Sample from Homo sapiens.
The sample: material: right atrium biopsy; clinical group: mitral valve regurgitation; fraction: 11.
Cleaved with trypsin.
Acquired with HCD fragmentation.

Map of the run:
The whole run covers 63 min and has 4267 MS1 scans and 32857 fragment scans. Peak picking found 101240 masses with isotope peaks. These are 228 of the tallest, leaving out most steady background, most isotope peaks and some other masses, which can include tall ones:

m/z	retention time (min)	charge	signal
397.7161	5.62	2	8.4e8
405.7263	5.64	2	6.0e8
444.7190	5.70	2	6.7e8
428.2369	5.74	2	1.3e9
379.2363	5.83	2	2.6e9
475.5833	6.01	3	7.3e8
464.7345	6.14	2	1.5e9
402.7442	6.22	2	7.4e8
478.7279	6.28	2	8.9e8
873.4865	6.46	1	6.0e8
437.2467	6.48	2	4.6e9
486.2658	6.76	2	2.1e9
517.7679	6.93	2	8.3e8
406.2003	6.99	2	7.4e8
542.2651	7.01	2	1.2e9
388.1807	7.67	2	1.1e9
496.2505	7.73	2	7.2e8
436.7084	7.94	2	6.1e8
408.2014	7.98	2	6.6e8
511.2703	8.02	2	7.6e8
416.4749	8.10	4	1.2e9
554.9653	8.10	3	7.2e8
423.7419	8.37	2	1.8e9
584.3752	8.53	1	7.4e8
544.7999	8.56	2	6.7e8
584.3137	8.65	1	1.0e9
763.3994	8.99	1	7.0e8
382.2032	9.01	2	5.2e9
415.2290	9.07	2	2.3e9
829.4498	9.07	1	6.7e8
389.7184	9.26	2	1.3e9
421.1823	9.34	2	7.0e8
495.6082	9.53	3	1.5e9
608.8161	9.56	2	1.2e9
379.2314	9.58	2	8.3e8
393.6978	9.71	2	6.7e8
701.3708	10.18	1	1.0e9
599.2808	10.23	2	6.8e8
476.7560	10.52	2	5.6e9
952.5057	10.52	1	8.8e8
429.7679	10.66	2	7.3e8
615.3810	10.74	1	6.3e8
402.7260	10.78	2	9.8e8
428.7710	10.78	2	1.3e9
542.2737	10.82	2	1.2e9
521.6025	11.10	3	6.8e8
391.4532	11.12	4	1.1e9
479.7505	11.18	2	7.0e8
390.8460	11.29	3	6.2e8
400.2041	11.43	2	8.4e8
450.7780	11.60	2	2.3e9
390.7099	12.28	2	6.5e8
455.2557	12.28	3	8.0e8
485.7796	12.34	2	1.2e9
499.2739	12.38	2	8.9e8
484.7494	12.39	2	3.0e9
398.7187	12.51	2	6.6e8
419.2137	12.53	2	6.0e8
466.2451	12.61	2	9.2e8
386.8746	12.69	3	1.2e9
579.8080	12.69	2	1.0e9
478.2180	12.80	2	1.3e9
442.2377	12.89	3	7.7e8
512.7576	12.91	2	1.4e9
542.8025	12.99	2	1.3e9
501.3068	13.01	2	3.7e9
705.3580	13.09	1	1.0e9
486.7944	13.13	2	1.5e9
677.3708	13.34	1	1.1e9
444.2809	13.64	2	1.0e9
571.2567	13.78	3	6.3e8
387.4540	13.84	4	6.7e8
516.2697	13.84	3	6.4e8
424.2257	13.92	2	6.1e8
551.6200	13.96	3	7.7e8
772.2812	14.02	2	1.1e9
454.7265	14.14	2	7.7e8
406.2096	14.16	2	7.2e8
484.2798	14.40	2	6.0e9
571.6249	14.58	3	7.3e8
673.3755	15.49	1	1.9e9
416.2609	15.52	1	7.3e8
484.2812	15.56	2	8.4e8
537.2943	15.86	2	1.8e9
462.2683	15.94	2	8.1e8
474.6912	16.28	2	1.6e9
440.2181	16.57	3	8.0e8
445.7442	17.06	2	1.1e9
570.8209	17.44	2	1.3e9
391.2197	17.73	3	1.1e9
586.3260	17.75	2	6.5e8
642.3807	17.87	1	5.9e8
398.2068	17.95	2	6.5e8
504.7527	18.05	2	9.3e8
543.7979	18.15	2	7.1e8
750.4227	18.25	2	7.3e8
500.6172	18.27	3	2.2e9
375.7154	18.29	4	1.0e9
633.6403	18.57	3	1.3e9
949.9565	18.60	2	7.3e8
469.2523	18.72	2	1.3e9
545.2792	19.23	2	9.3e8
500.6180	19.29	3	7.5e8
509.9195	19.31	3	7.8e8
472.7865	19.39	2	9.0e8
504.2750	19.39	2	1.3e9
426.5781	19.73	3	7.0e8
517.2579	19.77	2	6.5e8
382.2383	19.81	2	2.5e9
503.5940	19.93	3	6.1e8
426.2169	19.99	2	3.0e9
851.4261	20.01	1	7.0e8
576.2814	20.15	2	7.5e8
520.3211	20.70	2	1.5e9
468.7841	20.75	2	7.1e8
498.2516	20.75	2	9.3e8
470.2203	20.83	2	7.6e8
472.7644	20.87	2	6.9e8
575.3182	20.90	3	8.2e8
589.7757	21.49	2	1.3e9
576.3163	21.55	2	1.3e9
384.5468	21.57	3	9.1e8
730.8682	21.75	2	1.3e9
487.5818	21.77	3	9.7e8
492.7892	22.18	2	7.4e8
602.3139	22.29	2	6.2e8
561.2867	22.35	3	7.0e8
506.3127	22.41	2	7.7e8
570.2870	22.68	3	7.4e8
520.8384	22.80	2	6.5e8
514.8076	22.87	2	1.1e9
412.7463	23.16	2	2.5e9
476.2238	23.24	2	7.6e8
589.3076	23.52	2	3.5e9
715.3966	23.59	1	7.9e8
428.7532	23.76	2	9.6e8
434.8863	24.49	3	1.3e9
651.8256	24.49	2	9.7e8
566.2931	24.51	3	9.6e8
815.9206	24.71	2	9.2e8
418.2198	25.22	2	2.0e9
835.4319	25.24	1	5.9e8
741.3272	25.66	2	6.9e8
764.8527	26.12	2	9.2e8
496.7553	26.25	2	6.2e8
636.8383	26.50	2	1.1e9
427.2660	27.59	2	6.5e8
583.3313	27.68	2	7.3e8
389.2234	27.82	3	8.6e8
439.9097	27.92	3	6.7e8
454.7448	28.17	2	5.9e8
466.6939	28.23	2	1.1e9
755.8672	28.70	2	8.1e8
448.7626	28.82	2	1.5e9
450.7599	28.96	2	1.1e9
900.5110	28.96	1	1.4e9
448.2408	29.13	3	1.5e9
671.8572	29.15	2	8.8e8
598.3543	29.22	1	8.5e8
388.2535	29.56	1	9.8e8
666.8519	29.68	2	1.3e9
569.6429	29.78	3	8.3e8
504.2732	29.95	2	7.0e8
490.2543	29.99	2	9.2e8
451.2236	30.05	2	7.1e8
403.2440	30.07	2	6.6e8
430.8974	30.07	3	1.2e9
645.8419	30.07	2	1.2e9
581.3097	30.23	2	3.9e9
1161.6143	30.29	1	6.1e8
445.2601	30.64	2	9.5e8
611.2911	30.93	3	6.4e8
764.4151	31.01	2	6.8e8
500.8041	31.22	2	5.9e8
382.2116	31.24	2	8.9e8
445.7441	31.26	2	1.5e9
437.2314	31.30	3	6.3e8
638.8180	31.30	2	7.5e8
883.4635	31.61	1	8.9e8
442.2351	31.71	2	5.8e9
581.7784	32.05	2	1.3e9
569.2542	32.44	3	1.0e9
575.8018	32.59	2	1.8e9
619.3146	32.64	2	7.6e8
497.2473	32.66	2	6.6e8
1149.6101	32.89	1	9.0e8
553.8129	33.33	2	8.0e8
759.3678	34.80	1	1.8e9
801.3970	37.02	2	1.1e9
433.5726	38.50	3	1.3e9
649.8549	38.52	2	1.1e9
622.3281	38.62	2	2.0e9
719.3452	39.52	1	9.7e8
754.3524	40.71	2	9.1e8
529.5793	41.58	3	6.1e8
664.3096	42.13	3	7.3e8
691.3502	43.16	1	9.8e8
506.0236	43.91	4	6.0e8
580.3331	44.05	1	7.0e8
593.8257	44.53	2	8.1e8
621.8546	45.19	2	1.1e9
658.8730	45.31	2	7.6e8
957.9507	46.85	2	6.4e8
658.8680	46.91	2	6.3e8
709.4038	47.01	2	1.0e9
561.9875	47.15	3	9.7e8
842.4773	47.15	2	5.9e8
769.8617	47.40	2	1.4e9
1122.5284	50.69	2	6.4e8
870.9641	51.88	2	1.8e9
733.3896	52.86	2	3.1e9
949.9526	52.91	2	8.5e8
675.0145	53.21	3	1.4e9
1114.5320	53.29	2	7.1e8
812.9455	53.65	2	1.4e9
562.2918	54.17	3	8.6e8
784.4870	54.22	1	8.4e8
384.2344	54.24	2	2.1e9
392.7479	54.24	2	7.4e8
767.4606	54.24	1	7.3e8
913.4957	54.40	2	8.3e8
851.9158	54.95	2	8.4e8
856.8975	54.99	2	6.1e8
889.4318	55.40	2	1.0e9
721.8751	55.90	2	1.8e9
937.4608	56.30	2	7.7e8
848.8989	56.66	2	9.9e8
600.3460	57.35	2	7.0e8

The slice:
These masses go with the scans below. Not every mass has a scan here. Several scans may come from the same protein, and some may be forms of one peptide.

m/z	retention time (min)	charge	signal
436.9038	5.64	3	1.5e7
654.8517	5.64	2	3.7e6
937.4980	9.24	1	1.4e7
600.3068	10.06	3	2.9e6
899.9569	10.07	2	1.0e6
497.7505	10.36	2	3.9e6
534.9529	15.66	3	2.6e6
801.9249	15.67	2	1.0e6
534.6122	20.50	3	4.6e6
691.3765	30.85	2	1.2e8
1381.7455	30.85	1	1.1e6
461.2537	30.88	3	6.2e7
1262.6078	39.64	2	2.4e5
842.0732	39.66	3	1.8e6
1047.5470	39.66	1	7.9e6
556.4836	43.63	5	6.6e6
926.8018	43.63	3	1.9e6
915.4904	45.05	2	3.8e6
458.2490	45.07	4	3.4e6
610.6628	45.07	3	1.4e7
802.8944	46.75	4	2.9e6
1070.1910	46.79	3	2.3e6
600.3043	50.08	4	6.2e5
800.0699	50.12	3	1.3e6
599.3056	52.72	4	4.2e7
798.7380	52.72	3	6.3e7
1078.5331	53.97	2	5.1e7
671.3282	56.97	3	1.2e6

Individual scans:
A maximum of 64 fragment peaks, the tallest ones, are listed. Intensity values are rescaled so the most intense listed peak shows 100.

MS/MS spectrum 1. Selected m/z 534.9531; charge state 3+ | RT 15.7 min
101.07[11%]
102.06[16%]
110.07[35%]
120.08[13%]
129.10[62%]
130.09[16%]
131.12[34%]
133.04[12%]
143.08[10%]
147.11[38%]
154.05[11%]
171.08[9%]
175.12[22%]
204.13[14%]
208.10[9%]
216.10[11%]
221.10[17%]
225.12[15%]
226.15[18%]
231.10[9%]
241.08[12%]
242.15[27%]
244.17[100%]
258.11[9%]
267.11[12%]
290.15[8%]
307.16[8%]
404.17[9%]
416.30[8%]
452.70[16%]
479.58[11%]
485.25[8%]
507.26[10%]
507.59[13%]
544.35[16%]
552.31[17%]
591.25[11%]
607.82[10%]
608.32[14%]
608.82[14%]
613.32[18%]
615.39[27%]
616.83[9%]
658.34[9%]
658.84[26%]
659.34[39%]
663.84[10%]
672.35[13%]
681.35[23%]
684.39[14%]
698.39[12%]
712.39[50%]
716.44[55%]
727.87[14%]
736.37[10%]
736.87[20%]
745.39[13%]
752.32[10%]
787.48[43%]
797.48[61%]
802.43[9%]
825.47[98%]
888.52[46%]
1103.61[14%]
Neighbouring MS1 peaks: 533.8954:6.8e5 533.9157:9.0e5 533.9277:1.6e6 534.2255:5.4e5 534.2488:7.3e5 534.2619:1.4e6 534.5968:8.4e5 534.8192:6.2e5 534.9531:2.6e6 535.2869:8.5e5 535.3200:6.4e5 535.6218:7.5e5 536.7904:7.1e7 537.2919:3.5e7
Interpretation: LQEESQTATAQLRK (99%)
Protein: Signal-induced proliferation-associated 1-like protein 2 (SIPA1L2, Q9P2F8)
Interpreted peaks:
immonium Q	101.07
immonium E	102.06
y1-18	129.10
y1-17	130.09
y1	147.11
b2-17	225.12
b2	242.15
y3	416.30
y4	544.35
y10^2	552.31
y11-18^2	607.82
y11-17^2	608.32
y11-17^2 M+1	608.82
y5	615.39
y11^2	616.83
y12-18^2	672.35
y12^2	681.35
y6	716.44
y13-18^2	736.37
y13-17^2	736.87
y13^2	745.39
y7	787.48
y8	888.52
y10	1103.61

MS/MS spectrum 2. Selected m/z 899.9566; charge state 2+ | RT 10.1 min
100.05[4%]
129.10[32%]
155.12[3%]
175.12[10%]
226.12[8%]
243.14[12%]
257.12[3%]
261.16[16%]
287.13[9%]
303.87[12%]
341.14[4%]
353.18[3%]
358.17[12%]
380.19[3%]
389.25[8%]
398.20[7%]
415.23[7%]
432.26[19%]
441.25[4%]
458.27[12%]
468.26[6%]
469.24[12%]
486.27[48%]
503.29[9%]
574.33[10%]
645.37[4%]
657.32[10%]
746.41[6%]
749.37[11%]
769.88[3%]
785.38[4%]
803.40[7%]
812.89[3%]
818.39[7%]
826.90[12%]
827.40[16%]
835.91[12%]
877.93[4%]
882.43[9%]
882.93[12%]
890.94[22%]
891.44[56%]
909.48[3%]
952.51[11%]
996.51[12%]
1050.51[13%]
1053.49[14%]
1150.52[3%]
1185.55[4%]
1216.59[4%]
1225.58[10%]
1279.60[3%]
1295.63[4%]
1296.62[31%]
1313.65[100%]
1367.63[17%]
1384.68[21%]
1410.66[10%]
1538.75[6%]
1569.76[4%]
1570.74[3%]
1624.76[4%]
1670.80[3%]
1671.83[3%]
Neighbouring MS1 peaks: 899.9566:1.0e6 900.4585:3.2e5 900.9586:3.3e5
Interpretation: KTGQAPGYSYTAANKNK (99%)
Protein: Cytochrome c (CYCS, P99999)
Interpreted peaks:
y1-18	129.10
APG internal	226.12
y2-18	243.14
GQA internal	257.12
y2	261.16
TGQ internal	287.13
TGQA internal	358.17
y3	389.25
b4-17	398.20
b4	415.23
a5	458.27
b5-18	468.26
b5-17	469.24
b5	486.27
y4	503.29
y5	574.33
y6	645.37
y12^2	657.32
y7	746.41
b15^2	769.88
y15^2	785.38
b8	803.40
b16-17^2	818.39
b16^2	826.90
y16-17^2	827.40
y16^2	835.91
p-18^2	890.94
p-17^2	891.44
y8	909.48
y9	996.51
b10	1053.49
y11	1216.59
b12	1225.58
b13-17	1279.60
y12-18	1295.63
b13	1296.62
y12	1313.65
y13	1384.68
b14	1410.66
b15	1538.75
y15	1569.76
y16	1670.80

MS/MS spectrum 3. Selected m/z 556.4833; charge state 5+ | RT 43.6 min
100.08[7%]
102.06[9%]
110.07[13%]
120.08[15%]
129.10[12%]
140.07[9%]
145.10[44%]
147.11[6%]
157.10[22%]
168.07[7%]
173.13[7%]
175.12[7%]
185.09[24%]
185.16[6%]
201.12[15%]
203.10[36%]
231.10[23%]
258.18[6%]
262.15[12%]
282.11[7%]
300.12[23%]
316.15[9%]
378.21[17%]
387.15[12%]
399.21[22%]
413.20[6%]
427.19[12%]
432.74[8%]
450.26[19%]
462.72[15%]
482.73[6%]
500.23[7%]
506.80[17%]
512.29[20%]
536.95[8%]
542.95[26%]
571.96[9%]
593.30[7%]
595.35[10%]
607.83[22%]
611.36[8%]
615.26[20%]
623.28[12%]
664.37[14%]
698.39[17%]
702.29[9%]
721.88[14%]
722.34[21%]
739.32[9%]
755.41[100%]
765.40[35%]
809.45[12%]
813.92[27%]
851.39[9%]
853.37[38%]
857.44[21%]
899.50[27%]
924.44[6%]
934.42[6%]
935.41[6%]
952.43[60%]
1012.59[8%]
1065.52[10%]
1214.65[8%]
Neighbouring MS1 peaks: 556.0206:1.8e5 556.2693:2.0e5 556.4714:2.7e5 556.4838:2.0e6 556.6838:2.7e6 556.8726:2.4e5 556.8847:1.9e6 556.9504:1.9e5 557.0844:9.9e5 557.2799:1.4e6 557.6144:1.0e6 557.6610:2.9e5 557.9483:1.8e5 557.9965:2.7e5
Interpretation: unknown

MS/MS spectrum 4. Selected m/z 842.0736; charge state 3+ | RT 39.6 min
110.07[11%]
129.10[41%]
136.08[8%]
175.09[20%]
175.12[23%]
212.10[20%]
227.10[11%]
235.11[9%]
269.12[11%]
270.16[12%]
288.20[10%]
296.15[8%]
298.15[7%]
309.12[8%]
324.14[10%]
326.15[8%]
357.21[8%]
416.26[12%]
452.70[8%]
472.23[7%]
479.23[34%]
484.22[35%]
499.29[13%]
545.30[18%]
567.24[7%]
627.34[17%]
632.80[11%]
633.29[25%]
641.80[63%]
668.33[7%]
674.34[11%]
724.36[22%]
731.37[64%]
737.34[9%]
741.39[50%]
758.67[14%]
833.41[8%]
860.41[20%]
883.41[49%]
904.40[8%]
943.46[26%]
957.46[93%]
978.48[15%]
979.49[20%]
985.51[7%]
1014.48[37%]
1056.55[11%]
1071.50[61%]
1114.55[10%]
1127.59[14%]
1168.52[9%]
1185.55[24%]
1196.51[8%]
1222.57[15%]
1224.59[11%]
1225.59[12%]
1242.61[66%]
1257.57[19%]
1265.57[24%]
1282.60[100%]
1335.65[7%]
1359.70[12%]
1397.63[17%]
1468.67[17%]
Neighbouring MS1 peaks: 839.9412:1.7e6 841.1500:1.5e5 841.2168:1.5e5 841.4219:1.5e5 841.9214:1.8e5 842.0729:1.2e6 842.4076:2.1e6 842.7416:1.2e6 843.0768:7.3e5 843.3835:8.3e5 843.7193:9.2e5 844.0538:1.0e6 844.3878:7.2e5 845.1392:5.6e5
Interpretation: KIDAAQNW(ox)LADPNGGPEGEEQIR (90%)
Protein: Vinculin (VCL, P18206)
Interpreted peaks:
y1	175.12
PN internal	212.10
PE internal	227.10
PNG internal	269.12
y2	288.20
PNGG internal	326.15
b3	357.21
y3	416.26
b8^2	472.23
y8^2	479.23
b5	499.29
y4	545.30
b6	627.34
y12-18^2	632.80
y12-17^2	633.29
y12^2	641.80
y5	674.34
b7-17	724.36
y6	731.37
b7	741.39
y7	860.41
y16-18^2	883.41
b8	943.46
y8	957.46
y9	1014.48
b9	1056.55
y10	1071.50
b10	1127.59
y11-17	1168.52
y11	1185.55
b11-18	1224.59
b11-17	1225.59
b11	1242.61
y12-17	1265.57
y12	1282.60
y13	1397.63
y14	1468.67

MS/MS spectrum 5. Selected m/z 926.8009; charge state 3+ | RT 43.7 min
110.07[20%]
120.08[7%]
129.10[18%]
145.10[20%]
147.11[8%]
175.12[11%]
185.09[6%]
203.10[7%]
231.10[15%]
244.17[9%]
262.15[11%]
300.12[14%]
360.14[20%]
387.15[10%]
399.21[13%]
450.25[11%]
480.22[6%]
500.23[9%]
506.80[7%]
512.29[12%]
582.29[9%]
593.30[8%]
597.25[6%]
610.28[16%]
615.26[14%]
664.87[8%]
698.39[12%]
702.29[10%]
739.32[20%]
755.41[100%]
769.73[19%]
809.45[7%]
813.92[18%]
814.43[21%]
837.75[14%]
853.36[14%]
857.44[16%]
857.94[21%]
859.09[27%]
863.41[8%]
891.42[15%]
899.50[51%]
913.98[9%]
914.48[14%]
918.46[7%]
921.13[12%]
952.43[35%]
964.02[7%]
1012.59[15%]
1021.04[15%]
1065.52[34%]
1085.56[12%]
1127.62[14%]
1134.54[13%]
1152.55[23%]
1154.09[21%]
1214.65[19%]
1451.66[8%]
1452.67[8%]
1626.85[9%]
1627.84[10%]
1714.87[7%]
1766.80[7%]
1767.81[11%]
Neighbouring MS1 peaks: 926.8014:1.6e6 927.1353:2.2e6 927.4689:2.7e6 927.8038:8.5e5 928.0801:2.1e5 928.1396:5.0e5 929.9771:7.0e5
Interpretation: unknown

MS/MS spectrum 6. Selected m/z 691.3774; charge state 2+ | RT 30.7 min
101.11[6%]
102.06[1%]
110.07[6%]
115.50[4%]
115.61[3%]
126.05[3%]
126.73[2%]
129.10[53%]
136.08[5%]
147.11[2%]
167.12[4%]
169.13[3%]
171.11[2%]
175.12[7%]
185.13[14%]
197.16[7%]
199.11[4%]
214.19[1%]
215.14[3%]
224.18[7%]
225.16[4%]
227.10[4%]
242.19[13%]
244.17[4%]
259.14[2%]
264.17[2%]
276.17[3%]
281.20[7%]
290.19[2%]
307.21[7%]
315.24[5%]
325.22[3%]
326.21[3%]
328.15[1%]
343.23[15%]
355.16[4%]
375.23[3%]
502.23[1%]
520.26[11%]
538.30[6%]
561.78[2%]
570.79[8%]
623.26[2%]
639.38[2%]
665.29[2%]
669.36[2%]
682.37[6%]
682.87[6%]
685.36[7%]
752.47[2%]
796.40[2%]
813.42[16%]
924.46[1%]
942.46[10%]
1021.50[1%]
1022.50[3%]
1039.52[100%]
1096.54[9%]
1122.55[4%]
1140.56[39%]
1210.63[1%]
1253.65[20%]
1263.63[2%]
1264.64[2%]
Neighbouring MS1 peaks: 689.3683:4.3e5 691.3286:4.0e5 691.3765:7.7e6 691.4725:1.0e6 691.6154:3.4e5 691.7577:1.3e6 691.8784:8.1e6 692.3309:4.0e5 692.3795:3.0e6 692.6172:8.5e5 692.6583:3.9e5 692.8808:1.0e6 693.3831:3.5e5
Interpretation: KLTPEQFYVTR (99%)
Protein: Methionine-R-sulfoxide reductase B2, mitochondrial (MSRB2, Q9Y3D2)
Interpreted peaks:
a1	101.11
immonium E	102.06
immonium Y	136.08
TP-28 internal	171.11
y1	175.12
TP internal	199.11
a2	214.19
LT internal	215.14
b2-18	224.18
b2-17	225.16
PE internal	227.10
b2	242.19
y2-17	259.14
y2	276.17
a3	315.24
b3-18	325.22
b3-17	326.21
TPE internal	328.15
b3	343.23
PEQ internal	355.16
y3	375.23
PEQF internal	502.23
y8^2	520.26
y4	538.30
y9-18^2	561.78
y9^2	570.79
PEQFY internal	665.29
p-18^2	682.37
p-18^2 M+1	682.87
y5	685.36
y6-17	796.40
y6	813.42
y7-18	924.46
y7	942.46
y8-18	1021.50
y8-17	1022.50
y8	1039.52
y9-18	1122.55
y9	1140.56
y10	1253.65

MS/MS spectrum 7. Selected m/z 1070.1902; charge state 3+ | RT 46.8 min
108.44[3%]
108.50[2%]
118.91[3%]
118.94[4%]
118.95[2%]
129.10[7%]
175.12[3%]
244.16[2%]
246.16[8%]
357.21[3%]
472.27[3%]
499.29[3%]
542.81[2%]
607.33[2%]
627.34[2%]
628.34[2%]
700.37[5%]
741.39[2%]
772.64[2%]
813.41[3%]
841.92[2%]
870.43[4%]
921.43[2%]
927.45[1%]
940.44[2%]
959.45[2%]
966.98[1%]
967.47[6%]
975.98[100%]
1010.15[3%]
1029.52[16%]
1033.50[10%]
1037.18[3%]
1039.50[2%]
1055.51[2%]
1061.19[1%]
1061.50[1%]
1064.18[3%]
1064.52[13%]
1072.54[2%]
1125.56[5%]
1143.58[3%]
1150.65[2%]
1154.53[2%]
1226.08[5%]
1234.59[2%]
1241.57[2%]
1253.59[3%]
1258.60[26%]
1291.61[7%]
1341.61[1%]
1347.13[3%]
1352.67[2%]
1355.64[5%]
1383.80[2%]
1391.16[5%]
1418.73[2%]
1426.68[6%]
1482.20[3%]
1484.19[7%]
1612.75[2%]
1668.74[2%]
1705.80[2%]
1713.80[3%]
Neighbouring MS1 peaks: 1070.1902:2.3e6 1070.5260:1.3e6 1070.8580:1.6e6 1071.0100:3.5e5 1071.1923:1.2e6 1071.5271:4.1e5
Compared with scan 4, this peptide measures about 684.35 Da heavier. Recurring here: that scan's b3, b5, b6, b7 and y1.
Interpretation: KIDAAQNW(diox)LADPNGGPEGEEQIRGALAEAR (90%)
Protein: Vinculin (VCL, P18206)
Interpreted peaks:
y1	175.12
y2	246.16
b3	357.21
b5	499.29
y10^2	542.81
y11^2	607.33
b6	627.34
y13^2	700.37
b7	741.39
y15^2	813.41
y16^2	841.92
y17^2	870.43
y18^2	927.45
b8	959.45
y19-18^2	966.98
y19-17^2	967.47
y19^2	975.98
y20^2	1033.50
b9-17	1055.51
p-18^3	1064.18
p-17^3	1064.52
b9	1072.54
y22^2	1125.56
b10	1143.58
y23-17^2	1226.08
y23^2	1234.59
b11-17	1241.57
b11	1258.60
y24^2	1291.61
y25-17^2	1347.13
b12	1355.64
y26^2	1391.16
y27^2	1426.68
b28^2	1482.20
y28^2	1484.19

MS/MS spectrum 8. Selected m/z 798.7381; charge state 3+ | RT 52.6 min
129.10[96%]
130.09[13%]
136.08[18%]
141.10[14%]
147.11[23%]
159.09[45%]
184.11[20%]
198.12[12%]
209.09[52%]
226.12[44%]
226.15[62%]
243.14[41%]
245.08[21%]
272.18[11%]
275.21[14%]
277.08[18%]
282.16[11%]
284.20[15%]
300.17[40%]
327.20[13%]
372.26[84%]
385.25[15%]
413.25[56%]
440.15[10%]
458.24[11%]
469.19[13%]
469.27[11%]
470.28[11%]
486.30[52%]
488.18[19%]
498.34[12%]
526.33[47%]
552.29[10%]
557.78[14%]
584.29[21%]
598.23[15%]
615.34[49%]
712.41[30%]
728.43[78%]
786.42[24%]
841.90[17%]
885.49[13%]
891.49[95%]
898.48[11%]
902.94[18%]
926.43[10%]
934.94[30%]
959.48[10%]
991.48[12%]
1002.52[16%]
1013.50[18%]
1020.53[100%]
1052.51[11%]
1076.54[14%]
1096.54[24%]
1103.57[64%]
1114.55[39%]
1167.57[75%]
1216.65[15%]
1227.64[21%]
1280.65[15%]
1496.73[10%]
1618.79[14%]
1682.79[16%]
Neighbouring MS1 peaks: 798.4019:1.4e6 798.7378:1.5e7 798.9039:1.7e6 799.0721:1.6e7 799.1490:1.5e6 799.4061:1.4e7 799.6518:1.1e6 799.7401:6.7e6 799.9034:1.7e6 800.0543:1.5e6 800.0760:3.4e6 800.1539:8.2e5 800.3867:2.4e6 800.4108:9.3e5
Interpretation: NKGIIWGEDTLM(ox)EYLENPKK (99%)
Protein: Cytochrome c (CYCS, P99999)
Interpreted peaks:
y1-18	129.10
y1-17	130.09
immonium Y	136.08
y1	147.11
immonium W	159.09
b4-18^2	198.12
b2-17	226.12
PK internal	226.15
b2	243.14
ED internal	245.08
y2	275.21
M(ox)E internal	277.08
b3-18	282.16
GII internal	284.20
b3	300.17
y3	372.26
a4	385.25
b4	413.25
M(ox)EY internal	440.15
y4-17	469.27
GIIW internal	470.28
y4	486.30
WGED internal	488.18
a5	498.34
b5	526.33
y9-64^2	552.29
b10^2	557.78
y9^2	584.29
y5	615.34
b6	712.41
y6	728.43
y14^2	841.90
y7	891.49
b8	898.48
y15-64^2	902.94
y15-17^2	926.43
y15^2	934.94
y16-64^2	959.48
y16^2	991.48
y8-18	1002.52
b9	1013.50
y8	1020.53
y18^2	1076.54
b10-18	1096.54
y9-64	1103.57
b10	1114.55
y9	1167.57
y10-64	1216.65
b11	1227.64
y10	1280.65
y12	1496.73
y14-64	1618.79
y14	1682.79

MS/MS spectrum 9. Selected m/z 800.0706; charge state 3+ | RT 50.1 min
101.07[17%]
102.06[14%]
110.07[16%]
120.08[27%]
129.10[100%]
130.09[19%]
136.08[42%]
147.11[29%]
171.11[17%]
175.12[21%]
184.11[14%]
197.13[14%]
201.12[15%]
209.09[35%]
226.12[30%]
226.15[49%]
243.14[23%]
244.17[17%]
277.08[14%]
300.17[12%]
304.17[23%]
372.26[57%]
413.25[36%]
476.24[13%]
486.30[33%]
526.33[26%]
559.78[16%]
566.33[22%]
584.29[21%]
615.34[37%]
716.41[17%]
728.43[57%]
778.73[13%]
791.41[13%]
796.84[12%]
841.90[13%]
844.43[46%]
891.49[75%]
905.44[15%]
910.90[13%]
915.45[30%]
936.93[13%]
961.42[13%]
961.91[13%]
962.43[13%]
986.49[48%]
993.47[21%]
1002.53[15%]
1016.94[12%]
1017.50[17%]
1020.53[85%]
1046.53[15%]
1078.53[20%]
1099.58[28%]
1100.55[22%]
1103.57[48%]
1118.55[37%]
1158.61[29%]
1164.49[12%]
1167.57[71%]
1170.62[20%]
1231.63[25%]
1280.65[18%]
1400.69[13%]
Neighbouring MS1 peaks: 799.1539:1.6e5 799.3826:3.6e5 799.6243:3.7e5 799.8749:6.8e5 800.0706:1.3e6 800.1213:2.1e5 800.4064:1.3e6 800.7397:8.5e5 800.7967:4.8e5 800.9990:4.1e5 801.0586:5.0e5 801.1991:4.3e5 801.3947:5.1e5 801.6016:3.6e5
Compared with scan 8, the neutral mass is about 4.00 Da heavier. Shared peaks include that scan's y5, y6, y7, y8, y9, y9^2, y10 and y14^2. Shifted by that mass, divided by the ion's charge: that scan's b6 to 716.41, b9 to 1017.50, b10 to 1118.55, b10^2 to 559.78, b11 to 1231.63.
Interpretation: NKGIIW(kyn)GEDTLM(ox)EYLENPKK (90%)
Protein: Cytochrome c (CYCS, P99999)
Interpreted peaks:
immonium E	102.06
y1-18	129.10
y1-17	130.09
immonium Y	136.08
y1	147.11
GI internal	171.11
b2-17	226.12
PK internal	226.15
b2	243.14
M(ox)E internal	277.08
b3	300.17
IW(kyn) internal	304.17
y3	372.26
b4	413.25
y4	486.30
b5	526.33
b10^2	559.78
y9^2	584.29
y5	615.34
b6	716.41
y6	728.43
p-64^3	778.73
y14^2	841.90
y7	891.49
y15^2	936.93
y16^2	993.47
y8-18	1002.53
b9	1017.50
y8	1020.53
y18-64^2	1046.53
y18^2	1078.53
y9-64	1103.57
b10	1118.55
y9	1167.57
b11	1231.63
y10	1280.65

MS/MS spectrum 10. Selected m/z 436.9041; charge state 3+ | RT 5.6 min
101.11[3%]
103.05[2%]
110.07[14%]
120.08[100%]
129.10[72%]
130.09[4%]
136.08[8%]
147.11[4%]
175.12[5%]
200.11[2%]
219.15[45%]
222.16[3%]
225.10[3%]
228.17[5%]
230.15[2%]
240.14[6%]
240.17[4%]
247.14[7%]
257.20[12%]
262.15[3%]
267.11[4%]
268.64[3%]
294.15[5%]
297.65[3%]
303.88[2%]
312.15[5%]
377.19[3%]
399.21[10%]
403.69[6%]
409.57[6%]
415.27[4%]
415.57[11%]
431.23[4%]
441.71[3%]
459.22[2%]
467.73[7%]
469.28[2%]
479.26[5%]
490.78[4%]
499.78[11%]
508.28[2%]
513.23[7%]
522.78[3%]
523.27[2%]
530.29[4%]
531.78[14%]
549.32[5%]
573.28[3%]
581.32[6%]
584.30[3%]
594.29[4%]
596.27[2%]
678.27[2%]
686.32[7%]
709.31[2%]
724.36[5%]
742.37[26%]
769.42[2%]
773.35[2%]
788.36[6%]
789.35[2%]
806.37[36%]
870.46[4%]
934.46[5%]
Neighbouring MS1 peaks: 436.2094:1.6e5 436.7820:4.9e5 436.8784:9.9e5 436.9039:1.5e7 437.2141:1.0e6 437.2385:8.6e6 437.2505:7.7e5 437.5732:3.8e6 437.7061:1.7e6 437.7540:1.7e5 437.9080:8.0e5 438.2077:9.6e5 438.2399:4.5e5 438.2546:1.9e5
Interpretation: FVKKPDDGKM(ox)K (99%)
Protein: Lactoylglutathione lyase (GLO1, Q04760)
Interpreted peaks:
immonium K	101.11
immonium F	120.08
y1-18	129.10
y1-17	130.09
y1	147.11
a2	219.15
VK internal	228.17
y2-64	230.15
y4^2	240.14
b2	247.14
KK internal	257.20
y2	294.15
y5^2	297.65
y7^2	403.69
y4-64	415.27
p-64^3	415.57
y8-17^2	459.22
y8^2	467.73
KKPD internal	469.28
y4	479.26
y9-64^2	499.78
b9^2	508.28
PDDGK internal	513.23
y9-18^2	522.78
y9-17^2	523.27
y5-64	530.29
y9^2	531.78
y10-64^2	549.32
y10^2	581.32
y5	594.29
y6	709.31
y7-64	742.37
y7-18	788.36
y7	806.37
y8-64	870.46
y8	934.46

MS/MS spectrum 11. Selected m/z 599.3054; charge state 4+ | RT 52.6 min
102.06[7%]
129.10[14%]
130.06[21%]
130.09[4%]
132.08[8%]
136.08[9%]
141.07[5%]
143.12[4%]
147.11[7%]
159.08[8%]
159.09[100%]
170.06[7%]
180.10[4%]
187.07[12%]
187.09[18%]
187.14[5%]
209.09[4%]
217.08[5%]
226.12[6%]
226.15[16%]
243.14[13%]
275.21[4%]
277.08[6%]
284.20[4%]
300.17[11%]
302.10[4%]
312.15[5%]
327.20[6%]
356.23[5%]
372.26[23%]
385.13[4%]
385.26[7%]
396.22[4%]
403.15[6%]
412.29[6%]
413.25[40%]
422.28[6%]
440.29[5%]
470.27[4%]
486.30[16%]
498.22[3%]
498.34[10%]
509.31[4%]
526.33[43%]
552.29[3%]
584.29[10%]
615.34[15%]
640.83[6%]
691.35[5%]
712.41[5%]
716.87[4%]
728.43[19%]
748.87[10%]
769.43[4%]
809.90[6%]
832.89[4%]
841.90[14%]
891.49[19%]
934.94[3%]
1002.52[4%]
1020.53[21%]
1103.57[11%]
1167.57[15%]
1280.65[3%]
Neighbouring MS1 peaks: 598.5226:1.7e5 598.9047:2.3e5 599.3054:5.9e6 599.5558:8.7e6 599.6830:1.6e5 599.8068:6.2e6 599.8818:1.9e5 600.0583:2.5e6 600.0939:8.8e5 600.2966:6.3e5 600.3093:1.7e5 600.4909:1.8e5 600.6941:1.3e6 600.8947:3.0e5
Same neutral mass as scan 8, at another charge and at about the same time. Shared peaks include that scan's y6, y7, y8, y9, y9^2, y10, y14^2 and y15^2.
Interpretation: NKGIIWGEDTLM(ox)EYLENPKK (99%)
Protein: Cytochrome c (CYCS, P99999)
Interpreted peaks:
immonium E	102.06
y1-18	129.10
y1-17	130.09
immonium Y	136.08
y1	147.11
GE-28 internal	159.08
immonium W	159.09
GE internal	187.07
DT internal	217.08
b2-17	226.12
PK internal	226.15
b2	243.14
y2	275.21
M(ox)E internal	277.08
GII internal	284.20
b3	300.17
GED internal	302.10
y3	372.26
a4	385.26
b4-17	396.22
GEDT internal	403.15
KGII internal	412.29
b4	413.25
GIIW internal	470.27
y4	486.30
a5	498.34
b5-17	509.31
b5	526.33
y9-64^2	552.29
y9^2	584.29
y5	615.34
y10^2	640.83
y11^2	691.35
b6	712.41
y12-64^2	716.87
y6	728.43
y12^2	748.87
b7	769.43
y14-64^2	809.90
y14-18^2	832.89
y14^2	841.90
y7	891.49
y15^2	934.94
y8-18	1002.52
y8	1020.53
y9-64	1103.57
y9	1167.57
y10	1280.65

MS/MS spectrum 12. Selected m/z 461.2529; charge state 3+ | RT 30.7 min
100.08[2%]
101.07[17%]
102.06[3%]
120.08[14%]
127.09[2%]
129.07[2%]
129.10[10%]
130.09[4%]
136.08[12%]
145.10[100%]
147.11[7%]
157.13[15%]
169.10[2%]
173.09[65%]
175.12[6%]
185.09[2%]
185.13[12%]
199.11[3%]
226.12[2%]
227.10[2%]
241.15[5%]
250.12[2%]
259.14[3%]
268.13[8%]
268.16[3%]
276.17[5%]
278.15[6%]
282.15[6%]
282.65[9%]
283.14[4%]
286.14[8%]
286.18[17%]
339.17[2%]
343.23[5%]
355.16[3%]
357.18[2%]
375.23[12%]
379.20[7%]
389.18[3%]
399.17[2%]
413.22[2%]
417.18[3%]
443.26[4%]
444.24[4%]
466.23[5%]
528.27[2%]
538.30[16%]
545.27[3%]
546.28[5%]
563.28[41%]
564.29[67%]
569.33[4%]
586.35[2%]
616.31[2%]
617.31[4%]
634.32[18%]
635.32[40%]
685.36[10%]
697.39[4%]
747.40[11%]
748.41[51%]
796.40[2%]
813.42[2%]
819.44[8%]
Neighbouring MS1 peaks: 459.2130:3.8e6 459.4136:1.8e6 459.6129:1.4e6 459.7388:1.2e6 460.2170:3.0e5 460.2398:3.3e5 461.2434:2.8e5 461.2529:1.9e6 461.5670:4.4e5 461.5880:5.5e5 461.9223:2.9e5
Same neutral mass as scan 6, in a different charge state and at about the same time. Shared peaks include scan 6's b3, y1, y2, y3, y4, y5 and y6.
Interpretation: KLTPEQFYVTR (90%)
Protein: Methionine-R-sulfoxide reductase B2, mitochondrial (MSRB2, Q9Y3D2)
Interpreted peaks:
immonium Q	101.07
immonium E	102.06
immonium F	120.08
immonium Y	136.08
y1	175.12
y2-17	259.14
y2	276.17
b3	343.23
y3	375.23
y4	538.30
b5	569.33
y5	685.36
b6	697.39
y6-17	796.40
y6	813.42

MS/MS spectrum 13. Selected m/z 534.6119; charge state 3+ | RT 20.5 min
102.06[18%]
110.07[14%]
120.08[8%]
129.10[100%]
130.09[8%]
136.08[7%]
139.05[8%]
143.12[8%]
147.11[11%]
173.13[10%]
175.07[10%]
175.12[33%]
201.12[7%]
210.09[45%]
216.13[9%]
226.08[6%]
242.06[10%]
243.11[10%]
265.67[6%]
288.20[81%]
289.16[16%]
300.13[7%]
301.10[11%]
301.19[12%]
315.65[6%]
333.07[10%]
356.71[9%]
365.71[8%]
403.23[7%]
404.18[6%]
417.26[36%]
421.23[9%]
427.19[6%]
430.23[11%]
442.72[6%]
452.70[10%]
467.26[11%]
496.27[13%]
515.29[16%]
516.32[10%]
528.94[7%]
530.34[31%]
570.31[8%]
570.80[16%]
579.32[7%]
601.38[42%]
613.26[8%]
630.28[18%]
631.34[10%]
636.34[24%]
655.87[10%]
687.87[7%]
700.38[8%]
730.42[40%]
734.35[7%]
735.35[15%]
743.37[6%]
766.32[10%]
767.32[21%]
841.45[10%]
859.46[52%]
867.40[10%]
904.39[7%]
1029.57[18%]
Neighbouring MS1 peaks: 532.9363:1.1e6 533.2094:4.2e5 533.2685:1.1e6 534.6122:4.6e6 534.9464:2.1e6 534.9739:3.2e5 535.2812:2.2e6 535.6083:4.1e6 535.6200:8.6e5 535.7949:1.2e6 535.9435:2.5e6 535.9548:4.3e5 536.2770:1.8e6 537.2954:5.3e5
Interpretation: N(deam)SKNQGIEEALKNR (98%)
Protein: Vinculin (VCL, P18206)
Interpreted peaks:
immonium E	102.06
a2	175.07
y1	175.12
SK internal	216.13
NQ internal	243.11
y4^2	265.67
y2	289.16
NQG internal	300.13
y5^2	301.19
b6^2	315.65
y6-18^2	356.71
y6^2	365.71
y3	417.26
y7-18^2	421.23
b4-18	427.19
y7^2	430.23
y12^3	467.26
y13^3	496.27
y9^2	515.29
p-17^3	528.94
y4	530.34
y10-18^2	570.31
y10-17^2	570.80
y10^2	579.32
y5	601.38
b6-17	613.26
b6	630.28
y11^2	636.34
y12^2	700.38
y6	730.42
b7	743.37
y7-18	841.45
y7	859.46
y9	1029.57

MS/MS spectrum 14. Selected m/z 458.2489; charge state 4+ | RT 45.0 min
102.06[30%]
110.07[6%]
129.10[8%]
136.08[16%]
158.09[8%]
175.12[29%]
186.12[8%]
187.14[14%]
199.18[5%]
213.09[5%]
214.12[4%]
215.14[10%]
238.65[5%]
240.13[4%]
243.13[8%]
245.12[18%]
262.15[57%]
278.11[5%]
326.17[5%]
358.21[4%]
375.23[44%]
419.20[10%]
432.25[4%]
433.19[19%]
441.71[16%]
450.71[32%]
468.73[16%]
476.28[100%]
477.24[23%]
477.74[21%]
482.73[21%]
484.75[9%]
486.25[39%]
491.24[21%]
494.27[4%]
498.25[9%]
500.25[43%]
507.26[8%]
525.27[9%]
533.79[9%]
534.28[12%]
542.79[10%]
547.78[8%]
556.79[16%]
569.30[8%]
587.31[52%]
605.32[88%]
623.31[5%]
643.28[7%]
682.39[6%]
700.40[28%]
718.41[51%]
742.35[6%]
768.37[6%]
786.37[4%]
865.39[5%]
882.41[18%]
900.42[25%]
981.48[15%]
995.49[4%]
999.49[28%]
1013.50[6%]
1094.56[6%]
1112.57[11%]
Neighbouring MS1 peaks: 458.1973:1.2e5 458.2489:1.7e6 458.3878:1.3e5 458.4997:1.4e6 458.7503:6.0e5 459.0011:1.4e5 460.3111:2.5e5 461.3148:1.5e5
Interpretation: EKVHEYNVLLETLSR (99%)
Protein: Alpha-2-macroglobulin receptor-associated protein (LRPAP1, P30533)
Interpreted peaks:
a1	102.06
immonium H	110.07
immonium Y	136.08
y1-17	158.09
y1	175.12
NV-28 internal	186.12
TL-28 internal	187.14
NV internal	214.12
TL internal	215.14
y4^2	238.65
b2-18	240.13
LE internal	243.13
y2-17	245.12
y2	262.15
YN internal	278.11
y3-17	358.21
y3	375.23
b7-18^2	441.71
b7^2	450.71
y4	476.28
b4-17	477.24
b8-18^2	491.24
b4	494.27
b8^2	500.25
b9-18^2	547.78
b9^2	556.79
y5-18	587.31
y5	605.32
b5	623.31
y6-18	700.40
y6	718.41
b6-18	768.37
b6	786.37
b7-18	882.41
b7	900.42
b8-18	981.48
b8	999.49
b9-18	1094.56
b9	1112.57

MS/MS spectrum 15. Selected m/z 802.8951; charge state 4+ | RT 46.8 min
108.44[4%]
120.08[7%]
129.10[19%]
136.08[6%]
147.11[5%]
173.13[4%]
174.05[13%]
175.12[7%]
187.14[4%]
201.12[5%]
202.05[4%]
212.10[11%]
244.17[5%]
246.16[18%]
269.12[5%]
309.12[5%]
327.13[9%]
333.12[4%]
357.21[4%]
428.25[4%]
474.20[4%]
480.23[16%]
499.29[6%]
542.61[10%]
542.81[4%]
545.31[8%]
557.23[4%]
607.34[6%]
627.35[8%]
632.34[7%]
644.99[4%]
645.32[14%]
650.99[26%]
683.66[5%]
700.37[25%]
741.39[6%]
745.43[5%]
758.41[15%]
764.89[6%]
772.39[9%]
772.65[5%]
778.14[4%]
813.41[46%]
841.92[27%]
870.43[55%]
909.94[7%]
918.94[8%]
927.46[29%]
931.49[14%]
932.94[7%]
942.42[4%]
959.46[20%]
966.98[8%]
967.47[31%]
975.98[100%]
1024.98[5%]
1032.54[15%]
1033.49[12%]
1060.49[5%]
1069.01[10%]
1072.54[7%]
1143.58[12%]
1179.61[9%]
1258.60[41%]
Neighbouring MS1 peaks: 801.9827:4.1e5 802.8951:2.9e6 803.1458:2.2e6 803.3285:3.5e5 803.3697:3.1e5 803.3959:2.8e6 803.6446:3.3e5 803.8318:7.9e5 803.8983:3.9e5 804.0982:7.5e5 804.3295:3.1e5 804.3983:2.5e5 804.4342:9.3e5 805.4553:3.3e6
Same neutral mass as scan 7, in a different charge state and at about the same time. The peaks in common include scan 7's y11^2, y13^2, y15^2, y16^2, y17^2, y18^2, y19^2 and y20^2.
Interpretation: KIDAAQNW(diox)LADPNGGPEGEEQIRGALAEAR (90%)
Protein: Vinculin (VCL, P18206)
Interpreted peaks:
y1	175.12
PN internal	212.10
y2	246.16
PNG internal	269.12
DPN internal	327.13
NW(diox) internal	333.12
b3	357.21
b4	428.25
b8^2	480.23
b5	499.29
y15^3	542.61
y10^2	542.81
y11^2	607.34
b6	627.35
y19^3	650.99
y13^2	700.37
b7	741.39
y14^2	764.89
y15^2	813.41
y16^2	841.92
y17^2	870.43
y18-17^2	918.94
y18^2	927.46
b8-17	942.42
b8	959.46
y19-18^2	966.98
y19-17^2	967.47
y19^2	975.98
y20-17^2	1024.98
y20^2	1033.49
y21-17^2	1060.49
y21^2	1069.01
b9	1072.54
b10	1143.58
b11	1258.60

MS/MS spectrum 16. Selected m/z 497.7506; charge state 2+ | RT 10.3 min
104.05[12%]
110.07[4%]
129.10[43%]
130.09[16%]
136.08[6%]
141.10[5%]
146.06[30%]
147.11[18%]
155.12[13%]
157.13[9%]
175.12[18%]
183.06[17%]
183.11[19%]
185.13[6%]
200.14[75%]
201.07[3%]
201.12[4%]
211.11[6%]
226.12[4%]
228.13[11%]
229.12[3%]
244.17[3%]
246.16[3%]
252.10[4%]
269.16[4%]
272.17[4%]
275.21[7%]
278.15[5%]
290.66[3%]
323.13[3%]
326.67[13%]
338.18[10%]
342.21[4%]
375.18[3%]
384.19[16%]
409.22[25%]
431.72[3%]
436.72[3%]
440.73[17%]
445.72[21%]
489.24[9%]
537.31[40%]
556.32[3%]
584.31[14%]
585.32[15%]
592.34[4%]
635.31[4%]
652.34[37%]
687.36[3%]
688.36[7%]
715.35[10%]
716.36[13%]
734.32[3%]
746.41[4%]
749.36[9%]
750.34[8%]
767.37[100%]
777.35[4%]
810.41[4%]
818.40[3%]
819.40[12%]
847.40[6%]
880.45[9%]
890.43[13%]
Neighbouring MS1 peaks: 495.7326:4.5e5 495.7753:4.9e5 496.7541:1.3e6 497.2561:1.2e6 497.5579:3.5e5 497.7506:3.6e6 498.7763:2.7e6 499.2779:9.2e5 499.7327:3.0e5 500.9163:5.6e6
Interpretation: NLDDKAYR (99%)
Protein: NADH dehydrogenase (ubiquinone) complex I, assembly factor 6 (NDUFAF6, Q330K2)
Interpreted peaks:
immonium Y	136.08
y1	175.12
a2	200.14
LD-28 internal	201.12
b2-17	211.11
b2	228.13
LD internal	229.12
y4^2	269.16
y5^2	326.67
y2	338.18
y6-18^2	375.18
y6^2	384.19
y3	409.22
y7-18^2	431.72
y7^2	440.73
p-17^2	489.24
y4	537.31
y5-17	635.31
y5	652.34
y6-18	749.36
y6-17	750.34
y6	767.37
y7	880.45

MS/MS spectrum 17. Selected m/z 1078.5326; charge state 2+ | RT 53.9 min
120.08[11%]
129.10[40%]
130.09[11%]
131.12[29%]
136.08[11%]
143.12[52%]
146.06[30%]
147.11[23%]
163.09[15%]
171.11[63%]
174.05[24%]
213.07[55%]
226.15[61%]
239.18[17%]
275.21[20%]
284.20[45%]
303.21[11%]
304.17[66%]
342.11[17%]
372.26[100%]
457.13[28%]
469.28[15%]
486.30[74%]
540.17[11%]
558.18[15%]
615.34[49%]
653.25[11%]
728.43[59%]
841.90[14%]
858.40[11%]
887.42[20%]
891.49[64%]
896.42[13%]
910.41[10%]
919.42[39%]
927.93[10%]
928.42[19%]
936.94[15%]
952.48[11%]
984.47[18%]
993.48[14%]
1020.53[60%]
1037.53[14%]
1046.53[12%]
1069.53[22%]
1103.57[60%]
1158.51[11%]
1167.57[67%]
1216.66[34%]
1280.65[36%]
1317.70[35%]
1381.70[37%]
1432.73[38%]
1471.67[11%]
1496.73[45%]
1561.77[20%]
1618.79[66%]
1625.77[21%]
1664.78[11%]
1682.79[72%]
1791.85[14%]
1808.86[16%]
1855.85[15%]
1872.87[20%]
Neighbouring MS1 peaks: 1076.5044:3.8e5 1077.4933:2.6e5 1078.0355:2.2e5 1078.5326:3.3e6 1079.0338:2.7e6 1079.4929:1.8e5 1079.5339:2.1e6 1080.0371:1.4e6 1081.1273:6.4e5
Compared with scan 9, this peptide measures about 242.14 Da lighter. The peaks in common include scan 9's y6, y7, y8, y9, y10, y14^2, y15^2 and y16^2. Moved by the same mass: scan 9's b4 to 171.11 (b2 here), b5 to 284.20 (b3 here).
Interpretation: GIIW(kyn)GEDTLM(ox)EYLENPKK (90%)
Protein: Cytochrome c (CYCS, P99999)
Interpreted peaks:
y1-18	129.10
y1-17	130.09
immonium Y	136.08
a2	143.12
y1	147.11
b2	171.11
PK internal	226.15
y2	275.21
b3	284.20
IW(kyn) internal	304.17
y3	372.26
y4-17	469.28
y4	486.30
y5	615.34
y6	728.43
y14^2	841.90
b8-18	858.40
y7	891.49
y15-18^2	927.93
y15-17^2	928.42
y15^2	936.94
y16-18^2	984.47
y16^2	993.48
y8	1020.53
p-64^2	1046.53
p-18^2	1069.53
y9-64	1103.57
y9	1167.57
y10-64	1216.66
y10	1280.65
y11-64	1317.70
y11	1381.70
y12-64	1432.73
y12	1496.73
y13-64	1561.77
y14-64	1618.79
y13	1625.77
y14-18	1664.78
y14	1682.79
y15-64	1808.86
y15-17	1855.85
y15	1872.87

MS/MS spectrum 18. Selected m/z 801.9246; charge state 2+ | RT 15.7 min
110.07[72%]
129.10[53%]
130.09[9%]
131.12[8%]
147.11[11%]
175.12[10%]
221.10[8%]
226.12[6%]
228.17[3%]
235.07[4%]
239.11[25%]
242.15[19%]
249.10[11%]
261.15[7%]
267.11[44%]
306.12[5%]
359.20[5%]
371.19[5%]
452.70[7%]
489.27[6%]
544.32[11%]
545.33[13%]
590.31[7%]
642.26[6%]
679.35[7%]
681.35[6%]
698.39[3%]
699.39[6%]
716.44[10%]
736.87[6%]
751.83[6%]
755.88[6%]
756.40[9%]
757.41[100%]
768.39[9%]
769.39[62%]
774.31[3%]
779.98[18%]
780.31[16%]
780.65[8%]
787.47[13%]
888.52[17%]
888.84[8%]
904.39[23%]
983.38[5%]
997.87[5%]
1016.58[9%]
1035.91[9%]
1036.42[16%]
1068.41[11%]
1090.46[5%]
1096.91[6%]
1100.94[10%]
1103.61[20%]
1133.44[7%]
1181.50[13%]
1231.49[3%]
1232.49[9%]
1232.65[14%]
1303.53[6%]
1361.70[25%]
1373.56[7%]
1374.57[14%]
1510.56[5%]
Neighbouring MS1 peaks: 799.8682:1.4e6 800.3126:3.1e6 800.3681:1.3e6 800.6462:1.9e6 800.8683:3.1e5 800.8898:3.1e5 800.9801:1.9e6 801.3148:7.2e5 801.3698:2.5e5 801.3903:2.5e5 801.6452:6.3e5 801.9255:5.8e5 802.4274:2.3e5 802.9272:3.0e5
The same neutral mass as scan 1, in a different charge state and at about the same time. Shared peaks include that scan's b2, y1, y6, y7, y8, y10 and y12^2.
Interpretation: LQEESQTATAQLRK (99%)
Protein: Signal-induced proliferation-associated 1-like protein 2 (SIPA1L2, Q9P2F8)
Interpreted peaks:
y1-18	129.10
y1-17	130.09
y1	147.11
b2	242.15
b3	371.19
y12^2	681.35
y6	716.44
y13-17^2	736.87
y7	787.47
y8	888.52
y9	1016.58
y10	1103.61
y11	1232.65
y12	1361.70

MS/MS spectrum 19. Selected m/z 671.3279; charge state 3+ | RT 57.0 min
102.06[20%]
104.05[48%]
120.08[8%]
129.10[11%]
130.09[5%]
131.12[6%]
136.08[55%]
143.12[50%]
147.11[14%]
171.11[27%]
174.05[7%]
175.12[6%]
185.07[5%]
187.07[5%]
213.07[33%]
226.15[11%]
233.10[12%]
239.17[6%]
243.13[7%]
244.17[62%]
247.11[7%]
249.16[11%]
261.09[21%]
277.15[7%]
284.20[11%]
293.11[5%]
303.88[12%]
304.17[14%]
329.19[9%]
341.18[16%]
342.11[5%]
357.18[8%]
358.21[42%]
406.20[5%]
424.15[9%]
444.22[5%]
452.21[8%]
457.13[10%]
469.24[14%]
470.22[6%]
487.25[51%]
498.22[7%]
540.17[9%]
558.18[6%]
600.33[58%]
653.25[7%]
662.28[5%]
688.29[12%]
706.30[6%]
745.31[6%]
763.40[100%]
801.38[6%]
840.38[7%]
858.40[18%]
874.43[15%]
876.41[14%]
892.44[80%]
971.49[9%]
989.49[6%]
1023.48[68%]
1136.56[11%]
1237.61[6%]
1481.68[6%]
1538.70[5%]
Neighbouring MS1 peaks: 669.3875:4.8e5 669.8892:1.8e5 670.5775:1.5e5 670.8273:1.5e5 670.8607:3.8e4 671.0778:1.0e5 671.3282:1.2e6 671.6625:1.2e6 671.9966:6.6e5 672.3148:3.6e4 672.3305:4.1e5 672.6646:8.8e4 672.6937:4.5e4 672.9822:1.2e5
Relative to scan 17, the neutral mass is about 144.09 Da lighter. Shared peaks include scan 17's b2, b3 and y1. Shifted by that mass: that scan's y9 to 1023.48 (y8 here), y10 to 1136.56 (y9 here), y11 to 1237.61 (y10 here), y13 to 1481.68 (y12 here), y14 to 1538.70 (y13 here).
Interpretation: GIIW(kyn)GEDTLMEYLENPK (90%)
Protein: Cytochrome c (CYCS, P99999)
Interpreted peaks:
immonium E	102.06
immonium M	104.05
y1-18	129.10
y1-17	130.09
immonium Y	136.08
a2	143.12
y1	147.11
b2	171.11
GE internal	187.07
y2-18	226.15
ME-28 internal	233.10
LE internal	243.13
y2	244.17
YL-28 internal	249.16
ME internal	261.09
YL internal	277.15
b3	284.20
EY internal	293.11
IW(kyn) internal	304.17
y3-17	341.18
LEN internal	357.18
y3	358.21
EYL internal	406.20
MEY internal	424.15
y4-18	469.24
y4-17	470.22
y4	487.25
y5	600.33
y6	763.40
b8-18	858.40
y7-18	874.43
b8	876.41
y7	892.44
b9-18	971.49
b9	989.49
y8	1023.48
y9	1136.56
y10	1237.61
y12	1481.68
y13	1538.70

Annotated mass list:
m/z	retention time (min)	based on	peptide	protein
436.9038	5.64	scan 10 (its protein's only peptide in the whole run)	FVKKPDDGKM(ox)K	GLO1 (rests on one peptide)
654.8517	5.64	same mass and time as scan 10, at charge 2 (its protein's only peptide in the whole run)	FVKKPDDGKM(ox)K	GLO1 (rests on one peptide)
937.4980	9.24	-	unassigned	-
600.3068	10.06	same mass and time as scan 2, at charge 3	KTGQAPGYSYTAANKNK	CYCS
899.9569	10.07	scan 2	KTGQAPGYSYTAANKNK	CYCS
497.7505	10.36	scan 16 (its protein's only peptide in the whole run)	NLDDKAYR	NDUFAF6 (rests on one peptide)
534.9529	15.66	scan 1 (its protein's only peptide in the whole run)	LQEESQTATAQLRK	SIPA1L2 (rests on one peptide)
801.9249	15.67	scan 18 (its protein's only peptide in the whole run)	LQEESQTATAQLRK	SIPA1L2 (rests on one peptide)
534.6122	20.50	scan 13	N(deam)SKNQGIEEALKNR	VCL
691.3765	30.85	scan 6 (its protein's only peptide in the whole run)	KLTPEQFYVTR	MSRB2 (rests on one peptide)
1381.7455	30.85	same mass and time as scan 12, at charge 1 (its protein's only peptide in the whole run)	KLTPEQFYVTR	MSRB2 (rests on one peptide)
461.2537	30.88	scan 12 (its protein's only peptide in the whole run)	KLTPEQFYVTR	MSRB2 (rests on one peptide)
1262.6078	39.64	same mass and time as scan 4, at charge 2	KIDAAQNW(ox)LADPNGGPEGEEQIR	VCL
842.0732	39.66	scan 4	KIDAAQNW(ox)LADPNGGPEGEEQIR	VCL
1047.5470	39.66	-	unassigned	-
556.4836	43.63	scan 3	unassigned	-
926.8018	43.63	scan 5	unassigned	-
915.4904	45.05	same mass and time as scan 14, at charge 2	EKVHEYNVLLETLSR	LRPAP1
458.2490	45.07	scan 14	EKVHEYNVLLETLSR	LRPAP1
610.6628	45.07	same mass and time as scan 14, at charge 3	EKVHEYNVLLETLSR	LRPAP1
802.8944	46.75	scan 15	KIDAAQNW(diox)LADPNGGPEGEEQIRGALAEAR	VCL
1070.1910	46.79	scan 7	KIDAAQNW(diox)LADPNGGPEGEEQIRGALAEAR	VCL
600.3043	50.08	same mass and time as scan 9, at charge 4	NKGIIW(kyn)GEDTLM(ox)EYLENPKK	CYCS
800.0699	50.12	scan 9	NKGIIW(kyn)GEDTLM(ox)EYLENPKK	CYCS
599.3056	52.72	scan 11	NKGIIWGEDTLM(ox)EYLENPKK	CYCS
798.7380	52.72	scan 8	NKGIIWGEDTLM(ox)EYLENPKK	CYCS
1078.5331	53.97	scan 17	GIIW(kyn)GEDTLM(ox)EYLENPKK	CYCS
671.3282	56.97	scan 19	GIIW(kyn)GEDTLMEYLENPK	CYCS

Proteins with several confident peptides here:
- Scans 2, 8, 9, 11, 17 and 19: 4 peptides of Cytochrome c (CYCS, P99999). These scans cover residues 40-74 of its 105 residues.
- Scans 4, 7, 13 and 15: 3 peptides of Vinculin (VCL, P18206). These scans cover residues 217-230 and 387-416 of its 1134 residues.